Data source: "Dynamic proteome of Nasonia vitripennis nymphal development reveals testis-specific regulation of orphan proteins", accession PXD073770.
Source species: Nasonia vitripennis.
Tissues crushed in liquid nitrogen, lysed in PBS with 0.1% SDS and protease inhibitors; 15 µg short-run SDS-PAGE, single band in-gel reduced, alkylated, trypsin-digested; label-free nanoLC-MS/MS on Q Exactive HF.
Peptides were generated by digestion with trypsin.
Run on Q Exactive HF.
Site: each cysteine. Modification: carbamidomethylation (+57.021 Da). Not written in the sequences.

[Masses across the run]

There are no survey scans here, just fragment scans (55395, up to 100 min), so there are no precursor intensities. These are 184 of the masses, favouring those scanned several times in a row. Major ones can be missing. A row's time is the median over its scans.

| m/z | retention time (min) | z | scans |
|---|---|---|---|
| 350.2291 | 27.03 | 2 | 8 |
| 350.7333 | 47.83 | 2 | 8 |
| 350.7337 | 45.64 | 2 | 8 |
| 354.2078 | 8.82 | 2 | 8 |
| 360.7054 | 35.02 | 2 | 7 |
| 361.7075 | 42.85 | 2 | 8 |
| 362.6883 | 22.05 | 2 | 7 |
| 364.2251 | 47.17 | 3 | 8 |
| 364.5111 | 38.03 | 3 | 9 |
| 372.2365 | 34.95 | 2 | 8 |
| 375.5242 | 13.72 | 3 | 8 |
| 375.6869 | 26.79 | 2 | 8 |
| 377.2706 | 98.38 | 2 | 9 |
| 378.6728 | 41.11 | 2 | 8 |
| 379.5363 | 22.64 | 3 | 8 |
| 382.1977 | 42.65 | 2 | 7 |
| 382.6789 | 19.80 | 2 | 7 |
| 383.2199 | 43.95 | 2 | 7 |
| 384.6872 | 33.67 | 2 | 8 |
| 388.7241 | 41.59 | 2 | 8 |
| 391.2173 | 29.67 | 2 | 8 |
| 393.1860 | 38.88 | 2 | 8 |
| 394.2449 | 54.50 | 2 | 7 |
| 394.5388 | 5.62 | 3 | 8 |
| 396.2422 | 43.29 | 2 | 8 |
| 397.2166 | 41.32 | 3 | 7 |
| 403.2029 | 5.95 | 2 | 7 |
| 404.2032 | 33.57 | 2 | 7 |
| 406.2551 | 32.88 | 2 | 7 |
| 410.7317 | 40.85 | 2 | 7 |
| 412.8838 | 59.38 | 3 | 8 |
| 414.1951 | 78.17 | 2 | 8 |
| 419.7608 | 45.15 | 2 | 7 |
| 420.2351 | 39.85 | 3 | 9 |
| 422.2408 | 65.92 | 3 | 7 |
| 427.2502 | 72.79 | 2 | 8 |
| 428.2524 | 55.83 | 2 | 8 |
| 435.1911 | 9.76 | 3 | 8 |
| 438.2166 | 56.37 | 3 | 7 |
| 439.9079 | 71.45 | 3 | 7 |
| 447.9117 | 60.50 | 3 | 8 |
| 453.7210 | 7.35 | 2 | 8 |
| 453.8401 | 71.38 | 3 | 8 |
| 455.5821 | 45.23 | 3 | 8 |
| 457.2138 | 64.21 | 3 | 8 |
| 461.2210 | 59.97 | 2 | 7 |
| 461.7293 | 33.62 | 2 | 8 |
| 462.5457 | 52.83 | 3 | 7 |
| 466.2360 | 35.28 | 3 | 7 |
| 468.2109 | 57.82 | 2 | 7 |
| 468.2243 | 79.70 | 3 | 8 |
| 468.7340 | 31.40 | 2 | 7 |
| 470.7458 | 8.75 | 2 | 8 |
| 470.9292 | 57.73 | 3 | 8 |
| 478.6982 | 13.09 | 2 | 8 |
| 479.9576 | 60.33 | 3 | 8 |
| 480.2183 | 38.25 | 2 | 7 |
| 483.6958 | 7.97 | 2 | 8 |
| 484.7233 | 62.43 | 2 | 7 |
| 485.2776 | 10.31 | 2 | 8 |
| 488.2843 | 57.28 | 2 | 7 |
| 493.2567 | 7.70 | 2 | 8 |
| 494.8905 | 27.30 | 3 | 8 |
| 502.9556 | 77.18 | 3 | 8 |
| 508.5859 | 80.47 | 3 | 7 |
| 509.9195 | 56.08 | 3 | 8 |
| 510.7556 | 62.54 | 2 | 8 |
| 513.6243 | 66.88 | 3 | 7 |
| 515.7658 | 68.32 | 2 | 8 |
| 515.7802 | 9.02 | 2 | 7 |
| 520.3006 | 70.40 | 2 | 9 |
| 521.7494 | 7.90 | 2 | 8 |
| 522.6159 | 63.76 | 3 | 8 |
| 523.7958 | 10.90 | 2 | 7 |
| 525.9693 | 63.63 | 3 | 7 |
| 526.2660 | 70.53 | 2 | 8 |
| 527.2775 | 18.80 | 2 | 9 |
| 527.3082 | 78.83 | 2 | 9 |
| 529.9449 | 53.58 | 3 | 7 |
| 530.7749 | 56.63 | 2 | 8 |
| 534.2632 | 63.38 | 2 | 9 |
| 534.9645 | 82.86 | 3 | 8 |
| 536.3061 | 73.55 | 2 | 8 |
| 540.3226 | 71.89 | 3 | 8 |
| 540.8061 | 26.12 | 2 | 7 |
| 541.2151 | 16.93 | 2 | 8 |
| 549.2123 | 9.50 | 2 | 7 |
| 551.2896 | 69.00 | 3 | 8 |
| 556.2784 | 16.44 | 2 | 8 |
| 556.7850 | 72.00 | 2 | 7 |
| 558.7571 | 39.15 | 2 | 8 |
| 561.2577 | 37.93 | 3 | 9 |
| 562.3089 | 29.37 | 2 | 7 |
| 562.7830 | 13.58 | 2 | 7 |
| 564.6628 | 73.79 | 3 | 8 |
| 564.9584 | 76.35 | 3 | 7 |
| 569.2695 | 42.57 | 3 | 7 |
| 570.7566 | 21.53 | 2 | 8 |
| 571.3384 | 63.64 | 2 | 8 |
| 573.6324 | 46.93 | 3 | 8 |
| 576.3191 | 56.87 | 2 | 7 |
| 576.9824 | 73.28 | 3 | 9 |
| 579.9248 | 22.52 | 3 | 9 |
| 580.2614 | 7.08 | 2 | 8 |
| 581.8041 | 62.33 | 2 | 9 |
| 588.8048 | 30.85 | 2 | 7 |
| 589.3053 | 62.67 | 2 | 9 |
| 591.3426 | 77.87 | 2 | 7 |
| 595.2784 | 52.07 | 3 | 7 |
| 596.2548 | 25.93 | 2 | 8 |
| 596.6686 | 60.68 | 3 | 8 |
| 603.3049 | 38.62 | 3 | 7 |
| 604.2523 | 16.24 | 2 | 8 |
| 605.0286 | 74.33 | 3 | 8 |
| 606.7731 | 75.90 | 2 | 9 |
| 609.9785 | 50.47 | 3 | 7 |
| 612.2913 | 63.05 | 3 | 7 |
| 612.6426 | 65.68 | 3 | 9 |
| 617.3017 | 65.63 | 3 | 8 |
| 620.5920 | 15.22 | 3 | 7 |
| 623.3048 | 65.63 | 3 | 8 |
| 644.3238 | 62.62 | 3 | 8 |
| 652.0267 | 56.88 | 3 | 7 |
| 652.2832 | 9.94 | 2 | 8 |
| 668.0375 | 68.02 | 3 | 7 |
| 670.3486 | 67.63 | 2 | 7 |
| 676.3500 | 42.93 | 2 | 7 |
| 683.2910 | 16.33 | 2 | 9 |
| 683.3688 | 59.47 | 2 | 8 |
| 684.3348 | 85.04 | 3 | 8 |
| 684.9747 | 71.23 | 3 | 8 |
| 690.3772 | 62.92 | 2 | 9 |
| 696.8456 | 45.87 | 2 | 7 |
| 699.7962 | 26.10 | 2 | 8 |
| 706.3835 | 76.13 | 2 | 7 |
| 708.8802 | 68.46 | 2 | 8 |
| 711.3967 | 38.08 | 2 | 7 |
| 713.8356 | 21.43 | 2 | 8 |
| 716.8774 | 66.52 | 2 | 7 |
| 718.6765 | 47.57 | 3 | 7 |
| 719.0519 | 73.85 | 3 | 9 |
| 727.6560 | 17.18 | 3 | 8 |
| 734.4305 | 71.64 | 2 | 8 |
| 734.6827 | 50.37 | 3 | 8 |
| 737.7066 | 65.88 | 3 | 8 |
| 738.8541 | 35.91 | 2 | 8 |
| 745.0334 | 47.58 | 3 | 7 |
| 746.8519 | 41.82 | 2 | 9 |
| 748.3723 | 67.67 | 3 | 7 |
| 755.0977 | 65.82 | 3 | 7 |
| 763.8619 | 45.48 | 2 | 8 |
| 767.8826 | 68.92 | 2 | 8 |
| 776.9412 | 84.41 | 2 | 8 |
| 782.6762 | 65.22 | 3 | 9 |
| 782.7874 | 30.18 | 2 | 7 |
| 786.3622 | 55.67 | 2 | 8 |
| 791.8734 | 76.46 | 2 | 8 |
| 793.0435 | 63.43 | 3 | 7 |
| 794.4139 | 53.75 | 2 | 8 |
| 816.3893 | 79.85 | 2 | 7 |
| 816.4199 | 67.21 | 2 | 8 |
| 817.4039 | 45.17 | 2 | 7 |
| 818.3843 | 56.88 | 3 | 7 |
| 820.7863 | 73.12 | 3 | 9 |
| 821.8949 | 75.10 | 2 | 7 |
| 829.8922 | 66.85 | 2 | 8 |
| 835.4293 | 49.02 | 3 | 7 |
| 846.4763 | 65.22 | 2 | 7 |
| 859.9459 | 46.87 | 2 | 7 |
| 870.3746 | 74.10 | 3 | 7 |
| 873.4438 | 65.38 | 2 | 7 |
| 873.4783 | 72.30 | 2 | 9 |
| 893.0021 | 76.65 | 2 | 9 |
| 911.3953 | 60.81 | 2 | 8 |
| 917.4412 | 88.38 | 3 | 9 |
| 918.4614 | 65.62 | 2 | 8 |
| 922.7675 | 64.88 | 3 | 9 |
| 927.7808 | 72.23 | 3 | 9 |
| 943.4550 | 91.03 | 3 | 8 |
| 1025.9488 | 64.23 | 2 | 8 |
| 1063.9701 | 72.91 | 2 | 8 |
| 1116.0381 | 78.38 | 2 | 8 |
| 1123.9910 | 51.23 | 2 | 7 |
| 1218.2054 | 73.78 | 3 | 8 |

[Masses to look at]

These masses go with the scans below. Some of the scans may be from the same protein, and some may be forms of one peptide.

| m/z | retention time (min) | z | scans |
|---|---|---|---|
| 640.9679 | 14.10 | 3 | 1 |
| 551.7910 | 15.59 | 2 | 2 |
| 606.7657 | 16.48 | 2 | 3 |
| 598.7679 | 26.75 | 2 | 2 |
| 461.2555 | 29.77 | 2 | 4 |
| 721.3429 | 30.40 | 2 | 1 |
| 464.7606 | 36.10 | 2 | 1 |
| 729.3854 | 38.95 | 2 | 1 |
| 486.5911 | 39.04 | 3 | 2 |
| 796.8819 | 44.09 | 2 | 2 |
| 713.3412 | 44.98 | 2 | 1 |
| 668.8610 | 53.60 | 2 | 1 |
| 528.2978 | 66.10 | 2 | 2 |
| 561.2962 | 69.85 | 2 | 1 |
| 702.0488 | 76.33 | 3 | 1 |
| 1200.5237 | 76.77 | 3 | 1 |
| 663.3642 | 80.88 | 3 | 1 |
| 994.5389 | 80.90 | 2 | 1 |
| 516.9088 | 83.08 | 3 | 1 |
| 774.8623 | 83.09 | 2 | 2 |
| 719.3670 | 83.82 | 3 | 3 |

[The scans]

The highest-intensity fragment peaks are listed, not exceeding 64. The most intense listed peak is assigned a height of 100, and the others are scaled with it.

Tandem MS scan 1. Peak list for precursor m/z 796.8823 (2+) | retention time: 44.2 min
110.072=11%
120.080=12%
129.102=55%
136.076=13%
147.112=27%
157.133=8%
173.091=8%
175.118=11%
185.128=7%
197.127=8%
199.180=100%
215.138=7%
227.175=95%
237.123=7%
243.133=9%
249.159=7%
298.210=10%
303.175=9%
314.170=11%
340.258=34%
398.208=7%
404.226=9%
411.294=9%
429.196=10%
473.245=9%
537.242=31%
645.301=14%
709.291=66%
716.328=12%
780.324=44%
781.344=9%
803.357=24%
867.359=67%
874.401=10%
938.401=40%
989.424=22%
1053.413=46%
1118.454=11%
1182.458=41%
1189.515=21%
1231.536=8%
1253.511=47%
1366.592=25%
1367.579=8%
Peptide candidates: {"LILAEDASAGDSM[Oxidation]AGR": 0.99}
From: Uncharacterized protein (A0A7M7G8E3)
Peak annotations:
199.180,a2
227.175,b2
867.359,y9
709.291,y7
1253.511,y13
1053.413,y11
780.324,y8
1182.458,y12
938.401,y10
340.258,b3
537.242,y5
1366.592,y14
803.357,y9-CH4SO
989.424,y11-CH4SO
716.328,y8-CH4SO
314.170,int(LAE)
175.118,y1
298.210,int(ILA)
429.196,int(LAED)
874.401,y10-CH4SO
473.245,y5-CH4SO
411.294,b4
303.175,y3
157.133,int(LA-CO)
185.128,int(LA)

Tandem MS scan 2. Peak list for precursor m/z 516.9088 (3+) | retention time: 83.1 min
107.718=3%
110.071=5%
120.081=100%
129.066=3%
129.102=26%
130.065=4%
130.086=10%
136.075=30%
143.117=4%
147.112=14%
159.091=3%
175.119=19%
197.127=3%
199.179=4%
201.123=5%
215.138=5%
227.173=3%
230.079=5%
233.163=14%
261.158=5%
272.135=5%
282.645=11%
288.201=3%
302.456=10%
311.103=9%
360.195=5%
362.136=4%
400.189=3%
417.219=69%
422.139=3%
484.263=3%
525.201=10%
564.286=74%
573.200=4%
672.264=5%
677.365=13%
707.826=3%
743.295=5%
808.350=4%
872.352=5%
Peptide candidates: {"YM[Oxidation]VDFAEIFGANR": 0.99}
From: Membrane metallo-endopeptidase-like 1 (A0A7M7H6E2)
Peak annotations:
120.081,F immonium
564.286,y5
417.219,y4
136.075,Y immonium
175.119,y1
233.163,int(IF-CO)
677.365,y6
282.645,y5 2+
525.201,b4
311.103,b2
261.158,int(IF)
360.195,y3
672.264,b5
872.352,b7
743.295,b6
272.135,y2-NH3
362.136,int(M[Oxidation]VD)
129.066,int(GA)
400.189,y4-NH3

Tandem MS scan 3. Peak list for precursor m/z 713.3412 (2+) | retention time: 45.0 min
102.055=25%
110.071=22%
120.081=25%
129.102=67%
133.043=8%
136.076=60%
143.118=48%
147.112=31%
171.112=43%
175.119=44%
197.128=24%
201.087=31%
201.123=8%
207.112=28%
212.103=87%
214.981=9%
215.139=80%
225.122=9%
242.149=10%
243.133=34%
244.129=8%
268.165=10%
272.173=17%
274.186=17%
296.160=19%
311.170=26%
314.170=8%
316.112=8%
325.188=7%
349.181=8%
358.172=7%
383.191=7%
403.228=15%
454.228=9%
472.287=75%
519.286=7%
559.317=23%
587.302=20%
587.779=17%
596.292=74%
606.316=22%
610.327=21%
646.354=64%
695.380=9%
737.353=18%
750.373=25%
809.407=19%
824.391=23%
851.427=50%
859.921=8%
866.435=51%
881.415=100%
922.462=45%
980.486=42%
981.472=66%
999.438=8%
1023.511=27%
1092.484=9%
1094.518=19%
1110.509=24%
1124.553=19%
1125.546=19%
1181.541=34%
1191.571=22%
Peptide candidates: {"AYPNVGSMSAVSSR": 0.99}
From: Uncharacterized protein (A0A7M7G8E3)
Peak annotations:
881.415,y9
596.292,y12 2+
136.076,Y immonium
175.119,y1
980.486,y10
207.112,a2
311.170,int(PNV)
824.391,y8
606.316,y6
1191.571,y12
1094.518,y11
737.353,y7
587.779,y12-NH3 2+
349.181,y3
244.129,int(VGS)
358.172,int(NVGS)
519.286,y5
Further peaks fit a co-eluting peptide: ELAEDGYSGVEVR, charge 2, m/z 712.34; its peaks: b2 243.133, y2 274.186, b3 314.170, y3 403.228, y5 559.317, y7 809.407, y8 866.435, y10 1110.509, y11 1181.541

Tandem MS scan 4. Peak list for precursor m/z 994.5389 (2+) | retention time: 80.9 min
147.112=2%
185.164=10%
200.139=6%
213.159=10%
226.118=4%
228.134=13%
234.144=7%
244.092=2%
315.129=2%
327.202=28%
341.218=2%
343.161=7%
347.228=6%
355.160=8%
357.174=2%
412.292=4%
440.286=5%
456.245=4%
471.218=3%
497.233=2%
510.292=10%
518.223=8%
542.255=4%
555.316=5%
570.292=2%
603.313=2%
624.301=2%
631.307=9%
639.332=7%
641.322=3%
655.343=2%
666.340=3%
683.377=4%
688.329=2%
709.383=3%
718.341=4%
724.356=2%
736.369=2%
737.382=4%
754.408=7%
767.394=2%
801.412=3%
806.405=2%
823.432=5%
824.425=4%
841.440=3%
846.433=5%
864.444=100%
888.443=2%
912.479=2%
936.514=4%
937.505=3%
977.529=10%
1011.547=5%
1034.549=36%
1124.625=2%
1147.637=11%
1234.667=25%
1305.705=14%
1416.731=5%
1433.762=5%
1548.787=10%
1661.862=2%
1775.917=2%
Peptide candidates: {"VINLDQASLGIPQEYLSK": 0.99}
From: Membrane metallo-endopeptidase-like 1 (A0A7M7H6E2)
Peak annotations:
864.444,y7
1034.549,y9
327.202,b3
1234.667,y11
1305.705,y12
228.134,int(IN)
1147.637,y10
1548.787,y14
510.292,y4
185.164,a2
213.159,b2
977.529,y8
631.307,int(PQEYL)
518.223,int(PQEY)
355.160,int(PQE)
639.332,y5
234.144,y2
343.161,int(NLD)
754.408,b7
200.139,int(IN-CO)
347.228,y3
555.316,b5
440.286,b4
1011.547,b10
846.433,y7-H2O
1416.731,y13-NH3
1433.762,y13
823.432,b8-H2O
936.514,b9-H2O
718.341,int(PQEYLS)
737.382,b7-NH3
226.118,int(PQ)
683.377,b6
412.292,a4
456.245,int(INLD)
471.218,int(NLDQ)
841.440,b8
666.340,b6-NH3
937.505,b9-NH3
767.394,y6
147.112,y1
357.174,int(LDQ)
1124.625,b11
1775.917,y16
341.218,int(INL)
315.129,int(DQA)
1661.862,y15
244.092,int(DQ)

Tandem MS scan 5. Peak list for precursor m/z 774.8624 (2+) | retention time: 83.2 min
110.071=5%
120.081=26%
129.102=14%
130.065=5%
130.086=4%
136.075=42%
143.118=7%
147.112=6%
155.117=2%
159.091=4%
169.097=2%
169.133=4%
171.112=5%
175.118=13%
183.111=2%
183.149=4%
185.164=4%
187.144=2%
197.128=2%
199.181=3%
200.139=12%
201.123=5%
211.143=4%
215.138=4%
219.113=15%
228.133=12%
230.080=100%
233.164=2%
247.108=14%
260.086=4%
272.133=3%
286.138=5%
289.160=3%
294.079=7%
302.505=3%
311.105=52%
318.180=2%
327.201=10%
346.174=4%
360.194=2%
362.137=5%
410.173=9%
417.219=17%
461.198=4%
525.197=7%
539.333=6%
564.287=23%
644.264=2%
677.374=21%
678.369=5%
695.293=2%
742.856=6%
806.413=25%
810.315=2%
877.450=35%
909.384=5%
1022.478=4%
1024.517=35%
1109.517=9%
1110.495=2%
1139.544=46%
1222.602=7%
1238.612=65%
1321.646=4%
Same neutral mass as scan 2, at another charge and at about the same time. Recurring here: that scan's b2, b4, y1, y3, y4, y5 and y6.
Peptide candidates: {"YM[Oxidation]VDFAEIFGANR": 0.99}
From: Membrane metallo-endopeptidase-like 1 (A0A7M7H6E2)
Peak annotations:
1238.612,y11
311.105,b2
1139.544,y10
136.075,Y immonium
877.450,y8
1024.517,y9
120.081,F immonium
806.413,y7
564.287,y5
677.374,y6
417.219,y4
219.113,int(FA)
247.108,b2-CH4SO
175.118,y1
410.173,b3
525.197,b4
742.856,precursor-CH4SO 2+
362.137,int(M[Oxidation]VD)
346.174,b3-CH4SO
461.198,b4-CH4SO
1321.646,y12-CH4SO
289.160,y2
272.133,y2-NH3
360.194,y3
318.180,int(IFG)

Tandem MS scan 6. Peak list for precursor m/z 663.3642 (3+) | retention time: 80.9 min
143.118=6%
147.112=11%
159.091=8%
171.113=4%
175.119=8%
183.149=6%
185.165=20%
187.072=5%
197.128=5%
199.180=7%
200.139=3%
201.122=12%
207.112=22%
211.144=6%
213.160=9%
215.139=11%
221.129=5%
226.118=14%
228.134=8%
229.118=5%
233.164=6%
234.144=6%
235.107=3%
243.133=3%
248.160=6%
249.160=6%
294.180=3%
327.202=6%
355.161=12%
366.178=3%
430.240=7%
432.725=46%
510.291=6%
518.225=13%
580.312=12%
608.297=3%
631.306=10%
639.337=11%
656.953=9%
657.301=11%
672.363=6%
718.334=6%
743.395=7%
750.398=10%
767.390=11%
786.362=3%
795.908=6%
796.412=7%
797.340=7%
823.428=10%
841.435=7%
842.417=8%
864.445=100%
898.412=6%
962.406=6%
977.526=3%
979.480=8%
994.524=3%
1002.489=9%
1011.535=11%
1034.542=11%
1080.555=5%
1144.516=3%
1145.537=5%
Same neutral mass as scan 4, in a different charge state and at about the same time. The peaks in common include that scan's y1, y2, y4, y5, y6, y7, y8 and y9.
Peptide candidates: {"VINLDQASLGIPQEYLSK": 0.99}
From: Membrane metallo-endopeptidase-like 1 (A0A7M7H6E2)
Peak annotations:
864.445,y7
432.725,y7 2+
185.165,a2
226.118,int(PQ)
518.225,int(PQEY)
355.161,int(PQE)
201.122,int(SL)
1034.542,y9
767.390,y6
147.112,y1
1011.535,b10
639.337,y5
631.306,int(PQEYL)
823.428,b8-H2O
213.160,b2
228.134,int(IN)
841.435,b8
143.118,int(LG-CO)
718.334,int(PQEYLS)
211.144,int(IP)
327.202,b3
234.144,y2
183.149,int(IP-CO)
510.291,y4
229.118,int(LD)
171.113,int(LG)
977.526,y8
994.524,b10-NH3
200.139,int(IN-CO)

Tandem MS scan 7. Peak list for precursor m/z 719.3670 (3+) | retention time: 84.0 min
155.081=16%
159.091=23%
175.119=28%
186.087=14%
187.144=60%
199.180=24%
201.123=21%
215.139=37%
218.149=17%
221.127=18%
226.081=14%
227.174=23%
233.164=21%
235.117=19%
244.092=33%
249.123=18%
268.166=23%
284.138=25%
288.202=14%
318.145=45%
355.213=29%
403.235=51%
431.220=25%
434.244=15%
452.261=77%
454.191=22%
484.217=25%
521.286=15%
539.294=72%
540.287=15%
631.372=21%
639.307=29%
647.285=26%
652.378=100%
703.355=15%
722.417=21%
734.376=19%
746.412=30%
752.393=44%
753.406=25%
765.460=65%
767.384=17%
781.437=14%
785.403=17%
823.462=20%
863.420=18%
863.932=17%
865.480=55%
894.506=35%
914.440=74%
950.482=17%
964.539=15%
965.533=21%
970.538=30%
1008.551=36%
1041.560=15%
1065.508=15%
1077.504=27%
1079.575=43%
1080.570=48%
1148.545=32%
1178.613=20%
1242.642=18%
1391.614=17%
Peptide candidates: {"YPGIPWAEYANELLSPHAK": 0.98}
From: Membrane metallo-endopeptidase-like 1 (A0A7M7H6E2)
Peak annotations:
652.378,y6
452.261,y4
914.440,b8
539.294,y5
765.460,y7
1080.570,y10 isotope
318.145,b3
1079.575,y10
1008.551,y9
894.506,y8
244.092,int(NE)
1148.545,b10
355.213,y3
1077.504,b9
647.285,int(PWAEY)
284.138,int(PW)
484.217,int(PWAE)
199.180,int(LL-CO)
159.091,W immonium
268.166,int(PGI)
227.174,int(LL)
201.123,y2-NH3
235.117,int(PH)
863.420,y15 2+
1242.642,y11
218.149,y2
1391.614,b12
767.384,b7-H2O
785.403,b7
155.081,int(PG)
540.287,y10 2+
521.286,y5-H2O
186.087,int(AN)
226.081,int(NE-H2O)

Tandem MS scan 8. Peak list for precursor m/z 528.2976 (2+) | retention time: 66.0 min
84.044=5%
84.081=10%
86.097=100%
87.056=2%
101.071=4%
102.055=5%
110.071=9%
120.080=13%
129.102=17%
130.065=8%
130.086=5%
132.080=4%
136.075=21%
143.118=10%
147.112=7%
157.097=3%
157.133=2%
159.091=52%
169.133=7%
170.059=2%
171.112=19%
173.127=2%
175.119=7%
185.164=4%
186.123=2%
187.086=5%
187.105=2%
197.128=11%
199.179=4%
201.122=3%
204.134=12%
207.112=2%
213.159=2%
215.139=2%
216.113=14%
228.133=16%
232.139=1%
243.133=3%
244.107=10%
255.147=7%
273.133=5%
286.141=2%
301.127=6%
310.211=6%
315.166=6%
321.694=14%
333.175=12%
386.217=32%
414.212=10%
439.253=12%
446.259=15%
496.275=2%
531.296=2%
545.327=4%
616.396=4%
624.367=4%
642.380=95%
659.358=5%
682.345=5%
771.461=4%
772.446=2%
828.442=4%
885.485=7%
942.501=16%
Peptide candidates: {"LGGWPVLEGK": 0.99}
From: Membrane metallo-endopeptidase-like 1 (A0A7M7H6E2)
Peak annotations:
86.097,L/I immonium
642.380,y6
159.091,W immonium
386.217,a4
171.112,b2
129.102,y1-H2O
228.133,b3
942.501,y9
446.259,y4
216.113,int(GW-CO)
321.694,y6 2+
204.134,y2
333.175,y3
439.253,int(PVLE)
197.128,int(PV)
84.081,K-NH3 immonium
244.107,int(GW)
414.212,b4
143.118,a2
169.133,int(PV-CO)
147.112,y1
885.485,y8
315.166,y3-H2O
310.211,int(PVL)
301.127,int(GGW)
102.055,E immonium
84.044,E-H2O immonium
130.086,y1-NH3
185.164,int(VL-CO)
545.327,y5
624.367,y6-H2O
243.133,int(LE)
186.123,y2-H2O
213.159,int(VL)
215.139,int(LE-CO)
496.275,int(PVLEG)
187.105,y2-NH3

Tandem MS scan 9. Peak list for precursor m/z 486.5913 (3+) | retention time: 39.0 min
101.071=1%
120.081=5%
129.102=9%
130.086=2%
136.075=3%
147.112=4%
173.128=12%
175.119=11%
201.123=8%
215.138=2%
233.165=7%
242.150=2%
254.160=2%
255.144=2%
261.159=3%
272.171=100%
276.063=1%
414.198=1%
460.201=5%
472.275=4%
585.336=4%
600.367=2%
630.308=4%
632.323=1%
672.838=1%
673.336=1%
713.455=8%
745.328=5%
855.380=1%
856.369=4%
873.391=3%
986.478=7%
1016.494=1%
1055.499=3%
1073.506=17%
Peptide candidates: {"ISIQDGIKESDPR": 0.90}
From: Membrane metallo-endopeptidase-like 1 (A0A7M7H6E2)
Peak annotations:
272.171,y2
173.128,a2
175.119,y1
201.123,b2
460.201,int(KESD)
255.144,y2-NH3
242.150,int(IQ)
254.160,y2-H2O
673.336,y12 2+ isotope
1016.494,y9
414.198,int(IQDG)
672.838,y12 2+
101.071,Q immonium

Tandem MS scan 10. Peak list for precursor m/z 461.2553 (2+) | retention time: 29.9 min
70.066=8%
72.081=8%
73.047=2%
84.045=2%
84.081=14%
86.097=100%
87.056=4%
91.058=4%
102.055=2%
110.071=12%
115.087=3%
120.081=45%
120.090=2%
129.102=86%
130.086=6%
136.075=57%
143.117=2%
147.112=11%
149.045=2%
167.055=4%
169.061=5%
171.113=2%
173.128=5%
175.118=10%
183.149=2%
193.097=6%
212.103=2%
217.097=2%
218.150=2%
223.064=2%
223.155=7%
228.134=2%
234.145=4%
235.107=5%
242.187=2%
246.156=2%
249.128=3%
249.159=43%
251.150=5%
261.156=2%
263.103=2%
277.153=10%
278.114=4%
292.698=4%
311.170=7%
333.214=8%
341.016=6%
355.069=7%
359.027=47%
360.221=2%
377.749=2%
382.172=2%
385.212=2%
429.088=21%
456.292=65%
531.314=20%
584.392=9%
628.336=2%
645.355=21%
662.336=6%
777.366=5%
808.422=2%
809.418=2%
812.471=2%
Peptide candidates: {"LYNPTSVK": 0.98}
From: Membrane metallo-endopeptidase-like 1 (A0A7M7H6E2)
Peak annotations:
86.097,L/I immonium
129.102,y1-H2O
136.075,Y immonium
249.159,a2
645.355,y6
531.314,y5
84.081,K-NH3 immonium
147.112,y1
277.153,b2
70.066,P immonium
72.081,V immonium
333.214,y3
130.086,y1-NH3
87.056,N immonium
628.336,y6-NH3
808.422,y7

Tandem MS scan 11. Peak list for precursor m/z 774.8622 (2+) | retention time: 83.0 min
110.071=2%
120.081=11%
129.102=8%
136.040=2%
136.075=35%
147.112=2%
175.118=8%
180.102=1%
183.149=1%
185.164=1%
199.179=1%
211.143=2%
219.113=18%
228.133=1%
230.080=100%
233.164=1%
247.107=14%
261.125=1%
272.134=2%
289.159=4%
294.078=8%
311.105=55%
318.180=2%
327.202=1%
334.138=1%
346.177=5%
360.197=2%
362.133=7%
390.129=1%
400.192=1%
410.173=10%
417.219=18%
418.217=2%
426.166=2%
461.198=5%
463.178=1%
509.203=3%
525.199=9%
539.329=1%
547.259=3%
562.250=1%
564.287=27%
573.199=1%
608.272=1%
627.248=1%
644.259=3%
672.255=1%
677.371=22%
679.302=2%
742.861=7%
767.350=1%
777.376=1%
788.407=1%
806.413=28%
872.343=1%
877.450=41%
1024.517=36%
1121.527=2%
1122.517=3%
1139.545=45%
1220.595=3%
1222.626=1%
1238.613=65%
The same precursor as scan 5 and at about the same time. The peaks in common include that scan's y4, y5, y6, y7, y8, y9, y10 and y11.
Peptide candidates: {"YM[Oxidation]VDFAEIFGANR": 0.99}
From: Membrane metallo-endopeptidase-like 1 (A0A7M7H6E2)
Peak annotations:
1238.613,y11
311.105,b2
1139.545,y10
877.450,y8
1024.517,y9
136.075,Y immonium
806.413,y7
564.287,y5
677.371,y6
219.113,int(FA)
417.219,y4
247.107,b2-CH4SO
120.081,F immonium
410.173,b3
525.199,b4
175.118,y1
742.861,precursor-CH4SO 2+
461.198,b4-CH4SO
346.177,b3-CH4SO
289.159,y2
1122.517,y10-NH3
1220.595,y11-H2O
547.259,y5-NH3
509.203,int(M[Oxidation]VDF)
318.180,int(IFG)
1121.527,y10-H2O
272.134,y2-NH3
360.197,y3
679.302,b6-CH4SO
400.192,y4-NH3
463.178,int(DFAE)
608.272,b5-CH4SO
788.407,y7-H2O
872.343,b7
334.138,int(DFA)

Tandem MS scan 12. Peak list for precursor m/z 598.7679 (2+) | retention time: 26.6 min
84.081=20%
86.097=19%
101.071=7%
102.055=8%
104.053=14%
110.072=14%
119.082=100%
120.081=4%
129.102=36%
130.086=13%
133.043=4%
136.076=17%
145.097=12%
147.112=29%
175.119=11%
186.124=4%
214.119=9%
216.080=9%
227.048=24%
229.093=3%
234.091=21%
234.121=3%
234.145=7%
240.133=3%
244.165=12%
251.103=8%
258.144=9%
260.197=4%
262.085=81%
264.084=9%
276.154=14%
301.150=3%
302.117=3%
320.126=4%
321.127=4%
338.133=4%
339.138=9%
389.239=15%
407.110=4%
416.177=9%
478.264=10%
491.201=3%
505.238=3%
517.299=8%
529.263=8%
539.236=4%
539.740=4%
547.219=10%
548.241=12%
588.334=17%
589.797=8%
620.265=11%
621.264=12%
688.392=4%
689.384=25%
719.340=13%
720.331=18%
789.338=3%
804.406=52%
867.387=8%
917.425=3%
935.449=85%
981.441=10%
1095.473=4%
Peptide candidates: {"TCMDTAQIEK": 0.99}
From: Membrane metallo-endopeptidase-like 1 (A0A7M7H6E2)
Peak annotations:
935.449,y8
262.085,b2
804.406,y7
129.102,y1-H2O
147.112,y1
689.384,y6
234.091,a2
84.081,K-NH3 immonium
86.097,L/I immonium
588.334,y5
389.239,y3
276.154,y2
104.053,M immonium
130.086,y1-NH3
548.241,y9 2+
258.144,y2-H2O
416.177,int(DTAQ)
102.055,E immonium
517.299,y4
101.071,Q immonium
133.043,C(cam) immonium
1095.473,y9
539.740,y9-H2O 2+ isotope
539.236,y9-H2O 2+
301.150,int(TAQ)

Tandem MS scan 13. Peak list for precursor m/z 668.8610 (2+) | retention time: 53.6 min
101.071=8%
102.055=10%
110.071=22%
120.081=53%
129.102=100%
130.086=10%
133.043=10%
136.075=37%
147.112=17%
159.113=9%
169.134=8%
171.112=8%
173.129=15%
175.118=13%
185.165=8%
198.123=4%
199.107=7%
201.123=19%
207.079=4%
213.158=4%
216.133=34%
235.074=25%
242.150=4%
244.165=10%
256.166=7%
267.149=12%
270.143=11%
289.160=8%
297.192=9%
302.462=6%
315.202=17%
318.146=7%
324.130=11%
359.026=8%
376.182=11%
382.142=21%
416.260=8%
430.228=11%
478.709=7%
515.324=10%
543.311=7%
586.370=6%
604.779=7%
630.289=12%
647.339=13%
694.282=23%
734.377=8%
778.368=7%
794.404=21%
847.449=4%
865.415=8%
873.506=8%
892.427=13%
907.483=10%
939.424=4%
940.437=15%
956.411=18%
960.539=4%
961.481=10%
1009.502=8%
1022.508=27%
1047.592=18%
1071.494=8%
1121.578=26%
Peptide candidates: {"SKVDIFSAINDK": 0.99}
From: Membrane metallo-endopeptidase-like 1 (A0A7M7H6E2)
Peak annotations:
129.102,y1-H2O
120.081,F immonium
216.133,b2
1022.508,y9
1121.578,y10
794.404,y7
147.112,y1
315.202,b3
647.339,y6
376.182,y3
430.228,b4
130.086,y1-NH3
907.483,y8
297.192,b3-H2O
199.107,b2-NH3
543.311,b5
198.123,b2-H2O

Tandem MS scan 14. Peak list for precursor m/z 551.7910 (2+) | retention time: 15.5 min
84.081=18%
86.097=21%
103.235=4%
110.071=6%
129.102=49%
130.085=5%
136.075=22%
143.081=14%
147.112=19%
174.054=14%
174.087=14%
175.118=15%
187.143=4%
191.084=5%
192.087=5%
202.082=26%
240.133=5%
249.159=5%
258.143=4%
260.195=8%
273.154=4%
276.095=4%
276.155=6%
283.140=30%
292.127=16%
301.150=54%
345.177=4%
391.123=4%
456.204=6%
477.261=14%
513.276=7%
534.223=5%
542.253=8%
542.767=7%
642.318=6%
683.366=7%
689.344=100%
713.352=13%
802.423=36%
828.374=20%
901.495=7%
Peptide candidates: {"NSVIPDDKSK": 0.99}
From: Membrane metallo-endopeptidase-like 1 (A0A7M7H6E2)
Peak annotations:
689.344,y6
301.150,b3
129.102,y1-H2O
802.423,y7
283.140,b3-H2O
202.082,b2
86.097,L/I immonium
147.112,y1
84.081,K-NH3 immonium
174.087,a2
477.261,y4
901.495,y8
456.204,int(PDDK)
130.085,y1-NH3
345.177,y6 2+
273.154,a3

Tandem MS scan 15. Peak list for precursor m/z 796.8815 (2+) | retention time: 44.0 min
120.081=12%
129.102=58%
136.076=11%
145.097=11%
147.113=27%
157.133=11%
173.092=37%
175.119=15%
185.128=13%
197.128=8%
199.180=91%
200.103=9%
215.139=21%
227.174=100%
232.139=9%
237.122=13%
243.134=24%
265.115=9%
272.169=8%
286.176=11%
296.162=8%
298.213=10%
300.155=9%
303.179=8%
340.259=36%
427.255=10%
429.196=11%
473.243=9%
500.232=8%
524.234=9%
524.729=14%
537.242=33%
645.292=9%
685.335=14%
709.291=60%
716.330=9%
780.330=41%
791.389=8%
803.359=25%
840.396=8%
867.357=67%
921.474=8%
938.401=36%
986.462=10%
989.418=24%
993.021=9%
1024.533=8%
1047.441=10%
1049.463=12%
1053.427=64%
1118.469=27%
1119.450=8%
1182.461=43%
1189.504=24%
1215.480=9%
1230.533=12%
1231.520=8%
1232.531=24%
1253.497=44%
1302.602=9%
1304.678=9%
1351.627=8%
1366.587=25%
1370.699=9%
Same precursor as scan 1 and at about the same time. Shared peaks include scan 1's y7, y8, y9, y10, y11, y12, y13 and y14.
Peptide candidates: {"LILAEDASAGDSM[Oxidation]AGR": 0.99}
From: Uncharacterized protein (A0A7M7G8E3)
Peak annotations:
227.174,b2
199.180,a2
867.357,y9
1053.427,y11
709.291,y7
1253.497,y13
1182.461,y12
780.330,y8
340.259,b3
938.401,y10
537.242,y5
1118.469,y12-CH4SO
1366.587,y14
803.359,y9-CH4SO
1189.504,y13-CH4SO
175.119,y1
185.128,int(LA)
429.196,int(LAED)
157.133,int(LA-CO)
298.213,int(ILA)
427.255,int(ILAE)
232.139,y2
716.330,y8-CH4SO
645.292,y7-CH4SO
473.243,y5-CH4SO
303.179,y3

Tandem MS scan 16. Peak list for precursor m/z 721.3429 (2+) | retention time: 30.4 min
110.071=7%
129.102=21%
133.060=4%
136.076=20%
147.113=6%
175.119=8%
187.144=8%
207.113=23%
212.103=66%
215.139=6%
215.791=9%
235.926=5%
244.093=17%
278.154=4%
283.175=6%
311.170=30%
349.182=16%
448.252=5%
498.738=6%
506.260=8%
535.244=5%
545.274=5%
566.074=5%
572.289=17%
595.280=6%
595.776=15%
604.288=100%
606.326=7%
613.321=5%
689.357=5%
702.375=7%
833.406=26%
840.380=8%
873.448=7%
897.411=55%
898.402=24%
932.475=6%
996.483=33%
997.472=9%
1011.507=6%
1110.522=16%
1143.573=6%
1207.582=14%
Relative to scan 3, this peptide measures about 16.00 Da heavier. Recurring here: that scan's y1, y3 and y6. Moved by the same mass: scan 3's y8 to 840.380, y9 to 897.411, y10 to 996.483, y11 to 1110.522, y12 to 1207.582.
Peptide candidates: {"AYPNVGSM[Oxidation]SAVSSR": 0.99}
From: Uncharacterized protein (A0A7M7G8E3)
Peak annotations:
604.288,y12 2+
212.103,int(PN)
897.411,y9
996.483,y10
311.170,int(PNV)
833.406,y9-CH4SO
207.113,a2
136.076,Y immonium
572.289,y12-CH4SO 2+
1110.522,y11
349.182,y3
595.776,y12-NH3 2+
1207.582,y12
840.380,y8
175.119,y1
606.326,y6
1143.573,y12-CH4SO
932.475,y10-CH4SO
595.280,y12-H2O 2+
498.738,y10 2+
448.252,y4
689.357,y7-CH4SO
545.274,b5

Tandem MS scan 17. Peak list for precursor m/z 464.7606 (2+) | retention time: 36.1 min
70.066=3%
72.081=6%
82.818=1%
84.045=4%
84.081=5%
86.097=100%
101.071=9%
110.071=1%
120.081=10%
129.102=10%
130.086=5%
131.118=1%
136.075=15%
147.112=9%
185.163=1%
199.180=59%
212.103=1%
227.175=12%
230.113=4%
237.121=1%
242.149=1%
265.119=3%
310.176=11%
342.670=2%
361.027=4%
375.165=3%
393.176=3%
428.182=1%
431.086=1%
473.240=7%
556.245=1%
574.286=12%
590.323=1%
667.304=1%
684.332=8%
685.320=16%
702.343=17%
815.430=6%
Peptide candidates: {"LLQTYYK": 0.99}
From: Membrane metallo-endopeptidase-like 1 (A0A7M7H6E2)
Peak annotations:
86.097,L/I immonium
199.180,a2
702.343,y5
685.320,y5-NH3
136.075,Y immonium
227.175,b2
574.286,y4
310.176,y2
129.102,y1-H2O
101.071,Q immonium
147.112,y1
684.332,y5-H2O
473.240,y3
815.430,y6
84.081,K-NH3 immonium
130.086,y1-NH3
230.113,int(QT)
84.045,Q-NH3 immonium
265.119,int(TY)
393.176,int(QTY)
375.165,int(QTY-H2O)
342.670,y5-H2O 2+
212.103,int(QT-H2O)
237.121,int(TY-CO)
428.182,int(TYY)
242.149,int(LQ)

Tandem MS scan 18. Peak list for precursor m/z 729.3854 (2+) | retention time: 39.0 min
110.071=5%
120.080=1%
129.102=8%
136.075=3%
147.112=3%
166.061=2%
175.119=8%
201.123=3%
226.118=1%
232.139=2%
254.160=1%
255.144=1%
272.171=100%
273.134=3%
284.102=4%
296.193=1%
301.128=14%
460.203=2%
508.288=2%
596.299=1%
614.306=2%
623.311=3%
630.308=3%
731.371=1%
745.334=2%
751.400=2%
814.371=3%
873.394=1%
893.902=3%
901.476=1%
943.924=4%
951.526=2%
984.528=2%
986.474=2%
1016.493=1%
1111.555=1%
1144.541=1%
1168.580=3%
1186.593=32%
Same neutral mass as scan 9, at another charge and at about the same time. Shared peaks include scan 9's b2, y1, y2 and y9.
Peptide candidates: {"ISIQDGIKESDPR": 0.99}
From: Membrane metallo-endopeptidase-like 1 (A0A7M7H6E2)
Peak annotations:
272.171,y2
1186.593,b11
175.119,y1
201.123,b2
1168.580,b11-H2O
460.203,int(KESD)
614.306,b6
984.528,b9
254.160,y2-H2O
1016.493,y9
255.144,y2-NH3
296.193,b3-H2O
596.299,b6-H2O
901.476,y8
731.371,y6
1144.541,y10
Further peaks fit a co-eluting peptide: YHTSASGDEQCSLKDYIGR, charge 3, m/z 729.66; its peaks: y2 232.139, b2 301.128, y4 508.288, y5 623.311, y8 951.526, y9 1111.555

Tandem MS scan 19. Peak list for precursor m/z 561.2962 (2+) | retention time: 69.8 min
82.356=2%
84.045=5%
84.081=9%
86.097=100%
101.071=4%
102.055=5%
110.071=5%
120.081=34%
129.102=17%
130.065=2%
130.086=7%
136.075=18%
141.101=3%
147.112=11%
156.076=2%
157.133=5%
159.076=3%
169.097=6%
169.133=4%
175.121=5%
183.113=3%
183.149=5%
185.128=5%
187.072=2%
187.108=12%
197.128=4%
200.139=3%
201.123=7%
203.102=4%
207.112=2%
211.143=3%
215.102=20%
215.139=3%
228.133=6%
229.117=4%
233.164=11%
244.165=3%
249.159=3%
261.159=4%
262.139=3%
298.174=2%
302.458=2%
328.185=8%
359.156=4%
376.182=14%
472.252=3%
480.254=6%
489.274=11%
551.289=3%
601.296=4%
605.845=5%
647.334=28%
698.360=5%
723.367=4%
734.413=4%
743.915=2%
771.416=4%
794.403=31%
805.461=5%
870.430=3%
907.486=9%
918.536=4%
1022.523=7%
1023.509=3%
Relative to scan 13, the neutral mass is about 215.13 Da lighter. Recurring here: scan 13's y1, y3, y6, y7 and y8. Shifted by that mass: scan 13's b4 to 215.102 (b2 here), b5 to 328.185 (b3 here).
Peptide candidates: {"VDIFSAINDK": 0.99}
From: Membrane metallo-endopeptidase-like 1 (A0A7M7H6E2)
Peak annotations:
86.097,L/I immonium
120.081,F immonium
794.403,y7
647.334,y6
215.102,b2
129.102,y1-H2O
376.182,y3
187.108,a2
233.164,int(IF-CO)
147.112,y1
84.081,K-NH3 immonium
907.486,y8
328.185,b3
130.086,y1-NH3
201.123,int(DI-CO)
228.133,int(IN)
157.133,int(AI-CO)
185.128,int(AI)
261.159,int(IF)
229.117,int(DI)
359.156,y3-NH3
262.139,y2
159.076,int(SA)
200.139,int(IN-CO)

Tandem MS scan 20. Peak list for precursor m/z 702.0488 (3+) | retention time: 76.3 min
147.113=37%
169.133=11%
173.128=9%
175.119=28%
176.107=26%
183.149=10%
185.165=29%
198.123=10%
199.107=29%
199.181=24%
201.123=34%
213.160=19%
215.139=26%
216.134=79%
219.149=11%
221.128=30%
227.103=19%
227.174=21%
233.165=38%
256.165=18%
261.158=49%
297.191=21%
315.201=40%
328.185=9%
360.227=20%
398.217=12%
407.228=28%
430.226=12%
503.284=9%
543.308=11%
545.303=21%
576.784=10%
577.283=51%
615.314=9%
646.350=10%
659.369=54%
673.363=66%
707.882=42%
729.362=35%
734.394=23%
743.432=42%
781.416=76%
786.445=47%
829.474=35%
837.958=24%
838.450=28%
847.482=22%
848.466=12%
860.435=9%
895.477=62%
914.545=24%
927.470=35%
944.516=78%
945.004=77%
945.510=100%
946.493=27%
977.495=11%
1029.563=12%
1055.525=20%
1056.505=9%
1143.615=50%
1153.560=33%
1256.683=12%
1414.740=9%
Compared with scan 13, the neutral mass is about 767.42 Da heavier. Recurring here: scan 13's b2, b3, b4 and b5. Moved by the same mass: scan 13's y1 to 914.545 (y7 here), y3 to 1143.615 (y9 here), y6 to 1414.740 (y12 here).
Peptide candidates: {"SKVDIFSAINDKLQEQLR": 0.99}
From: Membrane metallo-endopeptidase-like 1 (A0A7M7H6E2)
Peak annotations:
945.510,y16 2+ isotope
216.134,b2
944.516,b9-NH3
945.004,y16 2+
781.416,y13 2+
673.363,y5
895.477,y15 2+
1143.615,y9
261.158,int(IF)
786.445,y6
707.882,y12 2+
315.201,b3
233.165,int(IF-CO)
199.107,b2-NH3
175.119,y1
914.545,y7
837.958,y14 2+
545.303,y4
297.191,b3-H2O
1256.683,y10
1029.563,y8
430.226,b4
848.466,b8
543.308,b5
198.123,b2-H2O
328.185,y5-H2O 2+
1414.740,y12

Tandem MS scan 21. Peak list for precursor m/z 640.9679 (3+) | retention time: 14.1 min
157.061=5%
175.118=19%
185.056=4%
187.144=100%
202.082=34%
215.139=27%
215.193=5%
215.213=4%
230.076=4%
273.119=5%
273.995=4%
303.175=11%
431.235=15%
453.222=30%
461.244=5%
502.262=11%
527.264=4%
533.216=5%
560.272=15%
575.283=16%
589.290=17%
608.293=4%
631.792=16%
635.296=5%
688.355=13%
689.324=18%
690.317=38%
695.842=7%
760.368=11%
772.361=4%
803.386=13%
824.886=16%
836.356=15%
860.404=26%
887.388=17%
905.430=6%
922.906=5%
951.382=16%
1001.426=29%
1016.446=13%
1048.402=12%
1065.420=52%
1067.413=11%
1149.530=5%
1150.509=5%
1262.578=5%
Peptide candidates: {"SNAEEKLEDSKDNSQAR": 0.99}
From: Uncharacterized protein (A0A7M7G8E3)
Peak annotations:
690.317,y6
202.082,b2
453.222,y8 2+
860.404,y15 2+
175.118,y1
631.792,y11 2+
575.283,y5
824.886,y14 2+
1016.446,b9
760.368,y13 2+
695.842,y12 2+
905.430,y8
273.119,b3
1262.578,y11
635.296,precursor-NH3 3+
461.244,y4
1149.530,y10
185.056,b2-NH3
Further peaks fit a co-eluting peptide: TLNDM[Oxidation]EEQQR, charge 2, m/z 640.28; its peaks: b2 215.139, y2 303.175, y3 431.235, y4 560.272, y6 836.356, y7 951.382, y8 1065.420

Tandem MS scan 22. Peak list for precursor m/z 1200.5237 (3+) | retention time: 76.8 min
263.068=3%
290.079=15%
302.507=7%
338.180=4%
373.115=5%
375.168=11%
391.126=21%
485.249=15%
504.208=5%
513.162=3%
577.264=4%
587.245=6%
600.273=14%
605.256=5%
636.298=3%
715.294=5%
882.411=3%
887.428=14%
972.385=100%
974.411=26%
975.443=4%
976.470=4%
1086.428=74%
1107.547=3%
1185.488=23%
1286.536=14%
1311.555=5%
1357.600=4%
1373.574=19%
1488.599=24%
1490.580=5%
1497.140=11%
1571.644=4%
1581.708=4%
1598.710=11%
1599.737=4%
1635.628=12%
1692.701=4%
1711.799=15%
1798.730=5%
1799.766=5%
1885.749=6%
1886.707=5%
Peptide candidates: {"TICETPGCIHAASSILSYM[Oxidation]DSTVNPCDDFYR picked at isotope +3": 0.99}
From: Membrane metallo-endopeptidase-like 1 (A0A7M7H6E2)
Peak annotations:
972.385,y7
1086.428,y8
1488.599,y12
1185.488,y9
391.126,int(CET)
1373.574,y11
1711.799,b16
290.079,int(CE)
485.249,y3
1286.536,y10
600.273,y4
1635.628,y13
1598.710,b15
375.168,b3
1885.749,y15
587.245,b5-H2O
373.115,int(PCD)
504.208,b4
715.294,y5
605.256,b5
1311.555,b12
577.264,a5
338.180,y2
513.162,int(SYM[Oxidation]D)
263.068,int(M[Oxidation]D)

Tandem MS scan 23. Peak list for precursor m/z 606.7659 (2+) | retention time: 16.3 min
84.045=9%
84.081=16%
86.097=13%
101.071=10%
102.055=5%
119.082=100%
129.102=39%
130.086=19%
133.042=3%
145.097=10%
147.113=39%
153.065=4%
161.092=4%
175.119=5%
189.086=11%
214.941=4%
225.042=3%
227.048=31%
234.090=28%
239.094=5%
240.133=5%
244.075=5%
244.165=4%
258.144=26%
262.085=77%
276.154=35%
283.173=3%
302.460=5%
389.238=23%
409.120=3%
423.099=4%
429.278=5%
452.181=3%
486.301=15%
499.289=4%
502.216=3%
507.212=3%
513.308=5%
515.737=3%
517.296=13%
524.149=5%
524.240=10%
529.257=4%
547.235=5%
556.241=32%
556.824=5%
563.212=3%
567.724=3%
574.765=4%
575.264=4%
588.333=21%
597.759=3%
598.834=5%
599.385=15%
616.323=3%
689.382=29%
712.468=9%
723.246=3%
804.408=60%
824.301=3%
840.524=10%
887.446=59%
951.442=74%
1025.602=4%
Against scan 12, this peptide measures about 16.00 Da heavier. The peaks in common include scan 12's b2, y1, y2, y3, y4, y5, y6 and y7. Moved by the same mass, divided by the ion's charge: scan 12's y8 to 951.442, y9 2+ to 556.241.
Peptide candidates: {"TCM[Oxidation]DTAQIEK": 0.99}
From: Membrane metallo-endopeptidase-like 1 (A0A7M7H6E2)
Peak annotations:
262.085,b2
951.442,y8
804.408,y7
887.446,y8-CH4SO
147.113,y1
129.102,y1-H2O
276.154,y2
556.241,y9 2+
689.382,y6
234.090,a2
258.144,y2-H2O
389.238,y3
588.333,y5
130.086,y1-NH3
84.081,K-NH3 immonium
517.296,y4
86.097,L/I immonium
524.240,y9-CH4SO 2+
101.071,Q immonium
84.045,E-H2O immonium
524.149,b4
244.075,b2-H2O
102.055,E immonium
547.235,y9-H2O 2+
423.099,int(CM[Oxidation]D)
575.264,precursor-CH4SO 2+ isotope
574.765,precursor-CH4SO 2+
499.289,y4-H2O
133.042,C(cam) immonium
409.120,b3
597.759,precursor-H2O 2+

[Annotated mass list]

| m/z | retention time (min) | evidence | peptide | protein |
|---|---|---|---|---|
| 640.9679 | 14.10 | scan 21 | SNAEEKLEDSKDNSQAR | Uncharacterized protein (A0A7M7G8E3) |
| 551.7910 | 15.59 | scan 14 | NSVIPDDKSK | Membrane metallo-endopeptidase-like 1 (A0A7M7H6E2) |
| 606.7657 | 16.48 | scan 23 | TCM[Oxidation]DTAQIEK | Membrane metallo-endopeptidase-like 1 (A0A7M7H6E2) |
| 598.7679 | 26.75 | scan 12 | TCMDTAQIEK | Membrane metallo-endopeptidase-like 1 (A0A7M7H6E2) |
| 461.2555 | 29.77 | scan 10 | LYNPTSVK | Membrane metallo-endopeptidase-like 1 (A0A7M7H6E2) |
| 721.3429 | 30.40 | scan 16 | AYPNVGSM[Oxidation]SAVSSR | Uncharacterized protein (A0A7M7G8E3) |
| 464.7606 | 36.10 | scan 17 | LLQTYYK | Membrane metallo-endopeptidase-like 1 (A0A7M7H6E2) |
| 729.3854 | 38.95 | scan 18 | ISIQDGIKESDPR | Membrane metallo-endopeptidase-like 1 (A0A7M7H6E2) |
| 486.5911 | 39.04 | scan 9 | ISIQDGIKESDPR | Membrane metallo-endopeptidase-like 1 (A0A7M7H6E2) |
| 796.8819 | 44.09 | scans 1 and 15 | LILAEDASAGDSM[Oxidation]AGR | Uncharacterized protein (A0A7M7G8E3) |
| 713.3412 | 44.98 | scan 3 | AYPNVGSMSAVSSR | Uncharacterized protein (A0A7M7G8E3) |
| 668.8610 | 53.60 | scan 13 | SKVDIFSAINDK | Membrane metallo-endopeptidase-like 1 (A0A7M7H6E2) |
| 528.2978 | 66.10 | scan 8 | LGGWPVLEGK | Membrane metallo-endopeptidase-like 1 (A0A7M7H6E2) |
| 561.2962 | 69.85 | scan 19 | VDIFSAINDK | Membrane metallo-endopeptidase-like 1 (A0A7M7H6E2) |
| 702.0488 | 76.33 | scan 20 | SKVDIFSAINDKLQEQLR | Membrane metallo-endopeptidase-like 1 (A0A7M7H6E2) |
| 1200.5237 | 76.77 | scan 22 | TICETPGCIHAASSILSYM[Oxidation]DSTVNPCDDFYR picked at isotope +3 | Membrane metallo-endopeptidase-like 1 (A0A7M7H6E2) |
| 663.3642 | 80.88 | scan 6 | VINLDQASLGIPQEYLSK | Membrane metallo-endopeptidase-like 1 (A0A7M7H6E2) |
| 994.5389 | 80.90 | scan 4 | VINLDQASLGIPQEYLSK | Membrane metallo-endopeptidase-like 1 (A0A7M7H6E2) |
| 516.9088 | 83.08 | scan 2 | YM[Oxidation]VDFAEIFGANR | Membrane metallo-endopeptidase-like 1 (A0A7M7H6E2) |
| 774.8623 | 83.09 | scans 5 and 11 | YM[Oxidation]VDFAEIFGANR | Membrane metallo-endopeptidase-like 1 (A0A7M7H6E2) |
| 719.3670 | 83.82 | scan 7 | YPGIPWAEYANELLSPHAK | Membrane metallo-endopeptidase-like 1 (A0A7M7H6E2) |

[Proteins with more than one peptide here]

- Scans 1, 3, 15, 16 and 21: 3 peptides of Uncharacterized protein (A0A7M7G8E3). These scans cover residues 265-278, 317-333 and 529-544 of its 690 residues.
- Scans 2, 4, 5, 6, 7, 8, 9, 10, 11, 12, 13, 14, 17, 18, 19, 20, 22 and 23: 13 peptides of Membrane metallo-endopeptidase-like 1 (A0A7M7H6E2). These scans cover residues 67-97, 106-144, 148-164, 177-186, 228-245, 258-270, 303-310 and 316-334 of its 748 residues.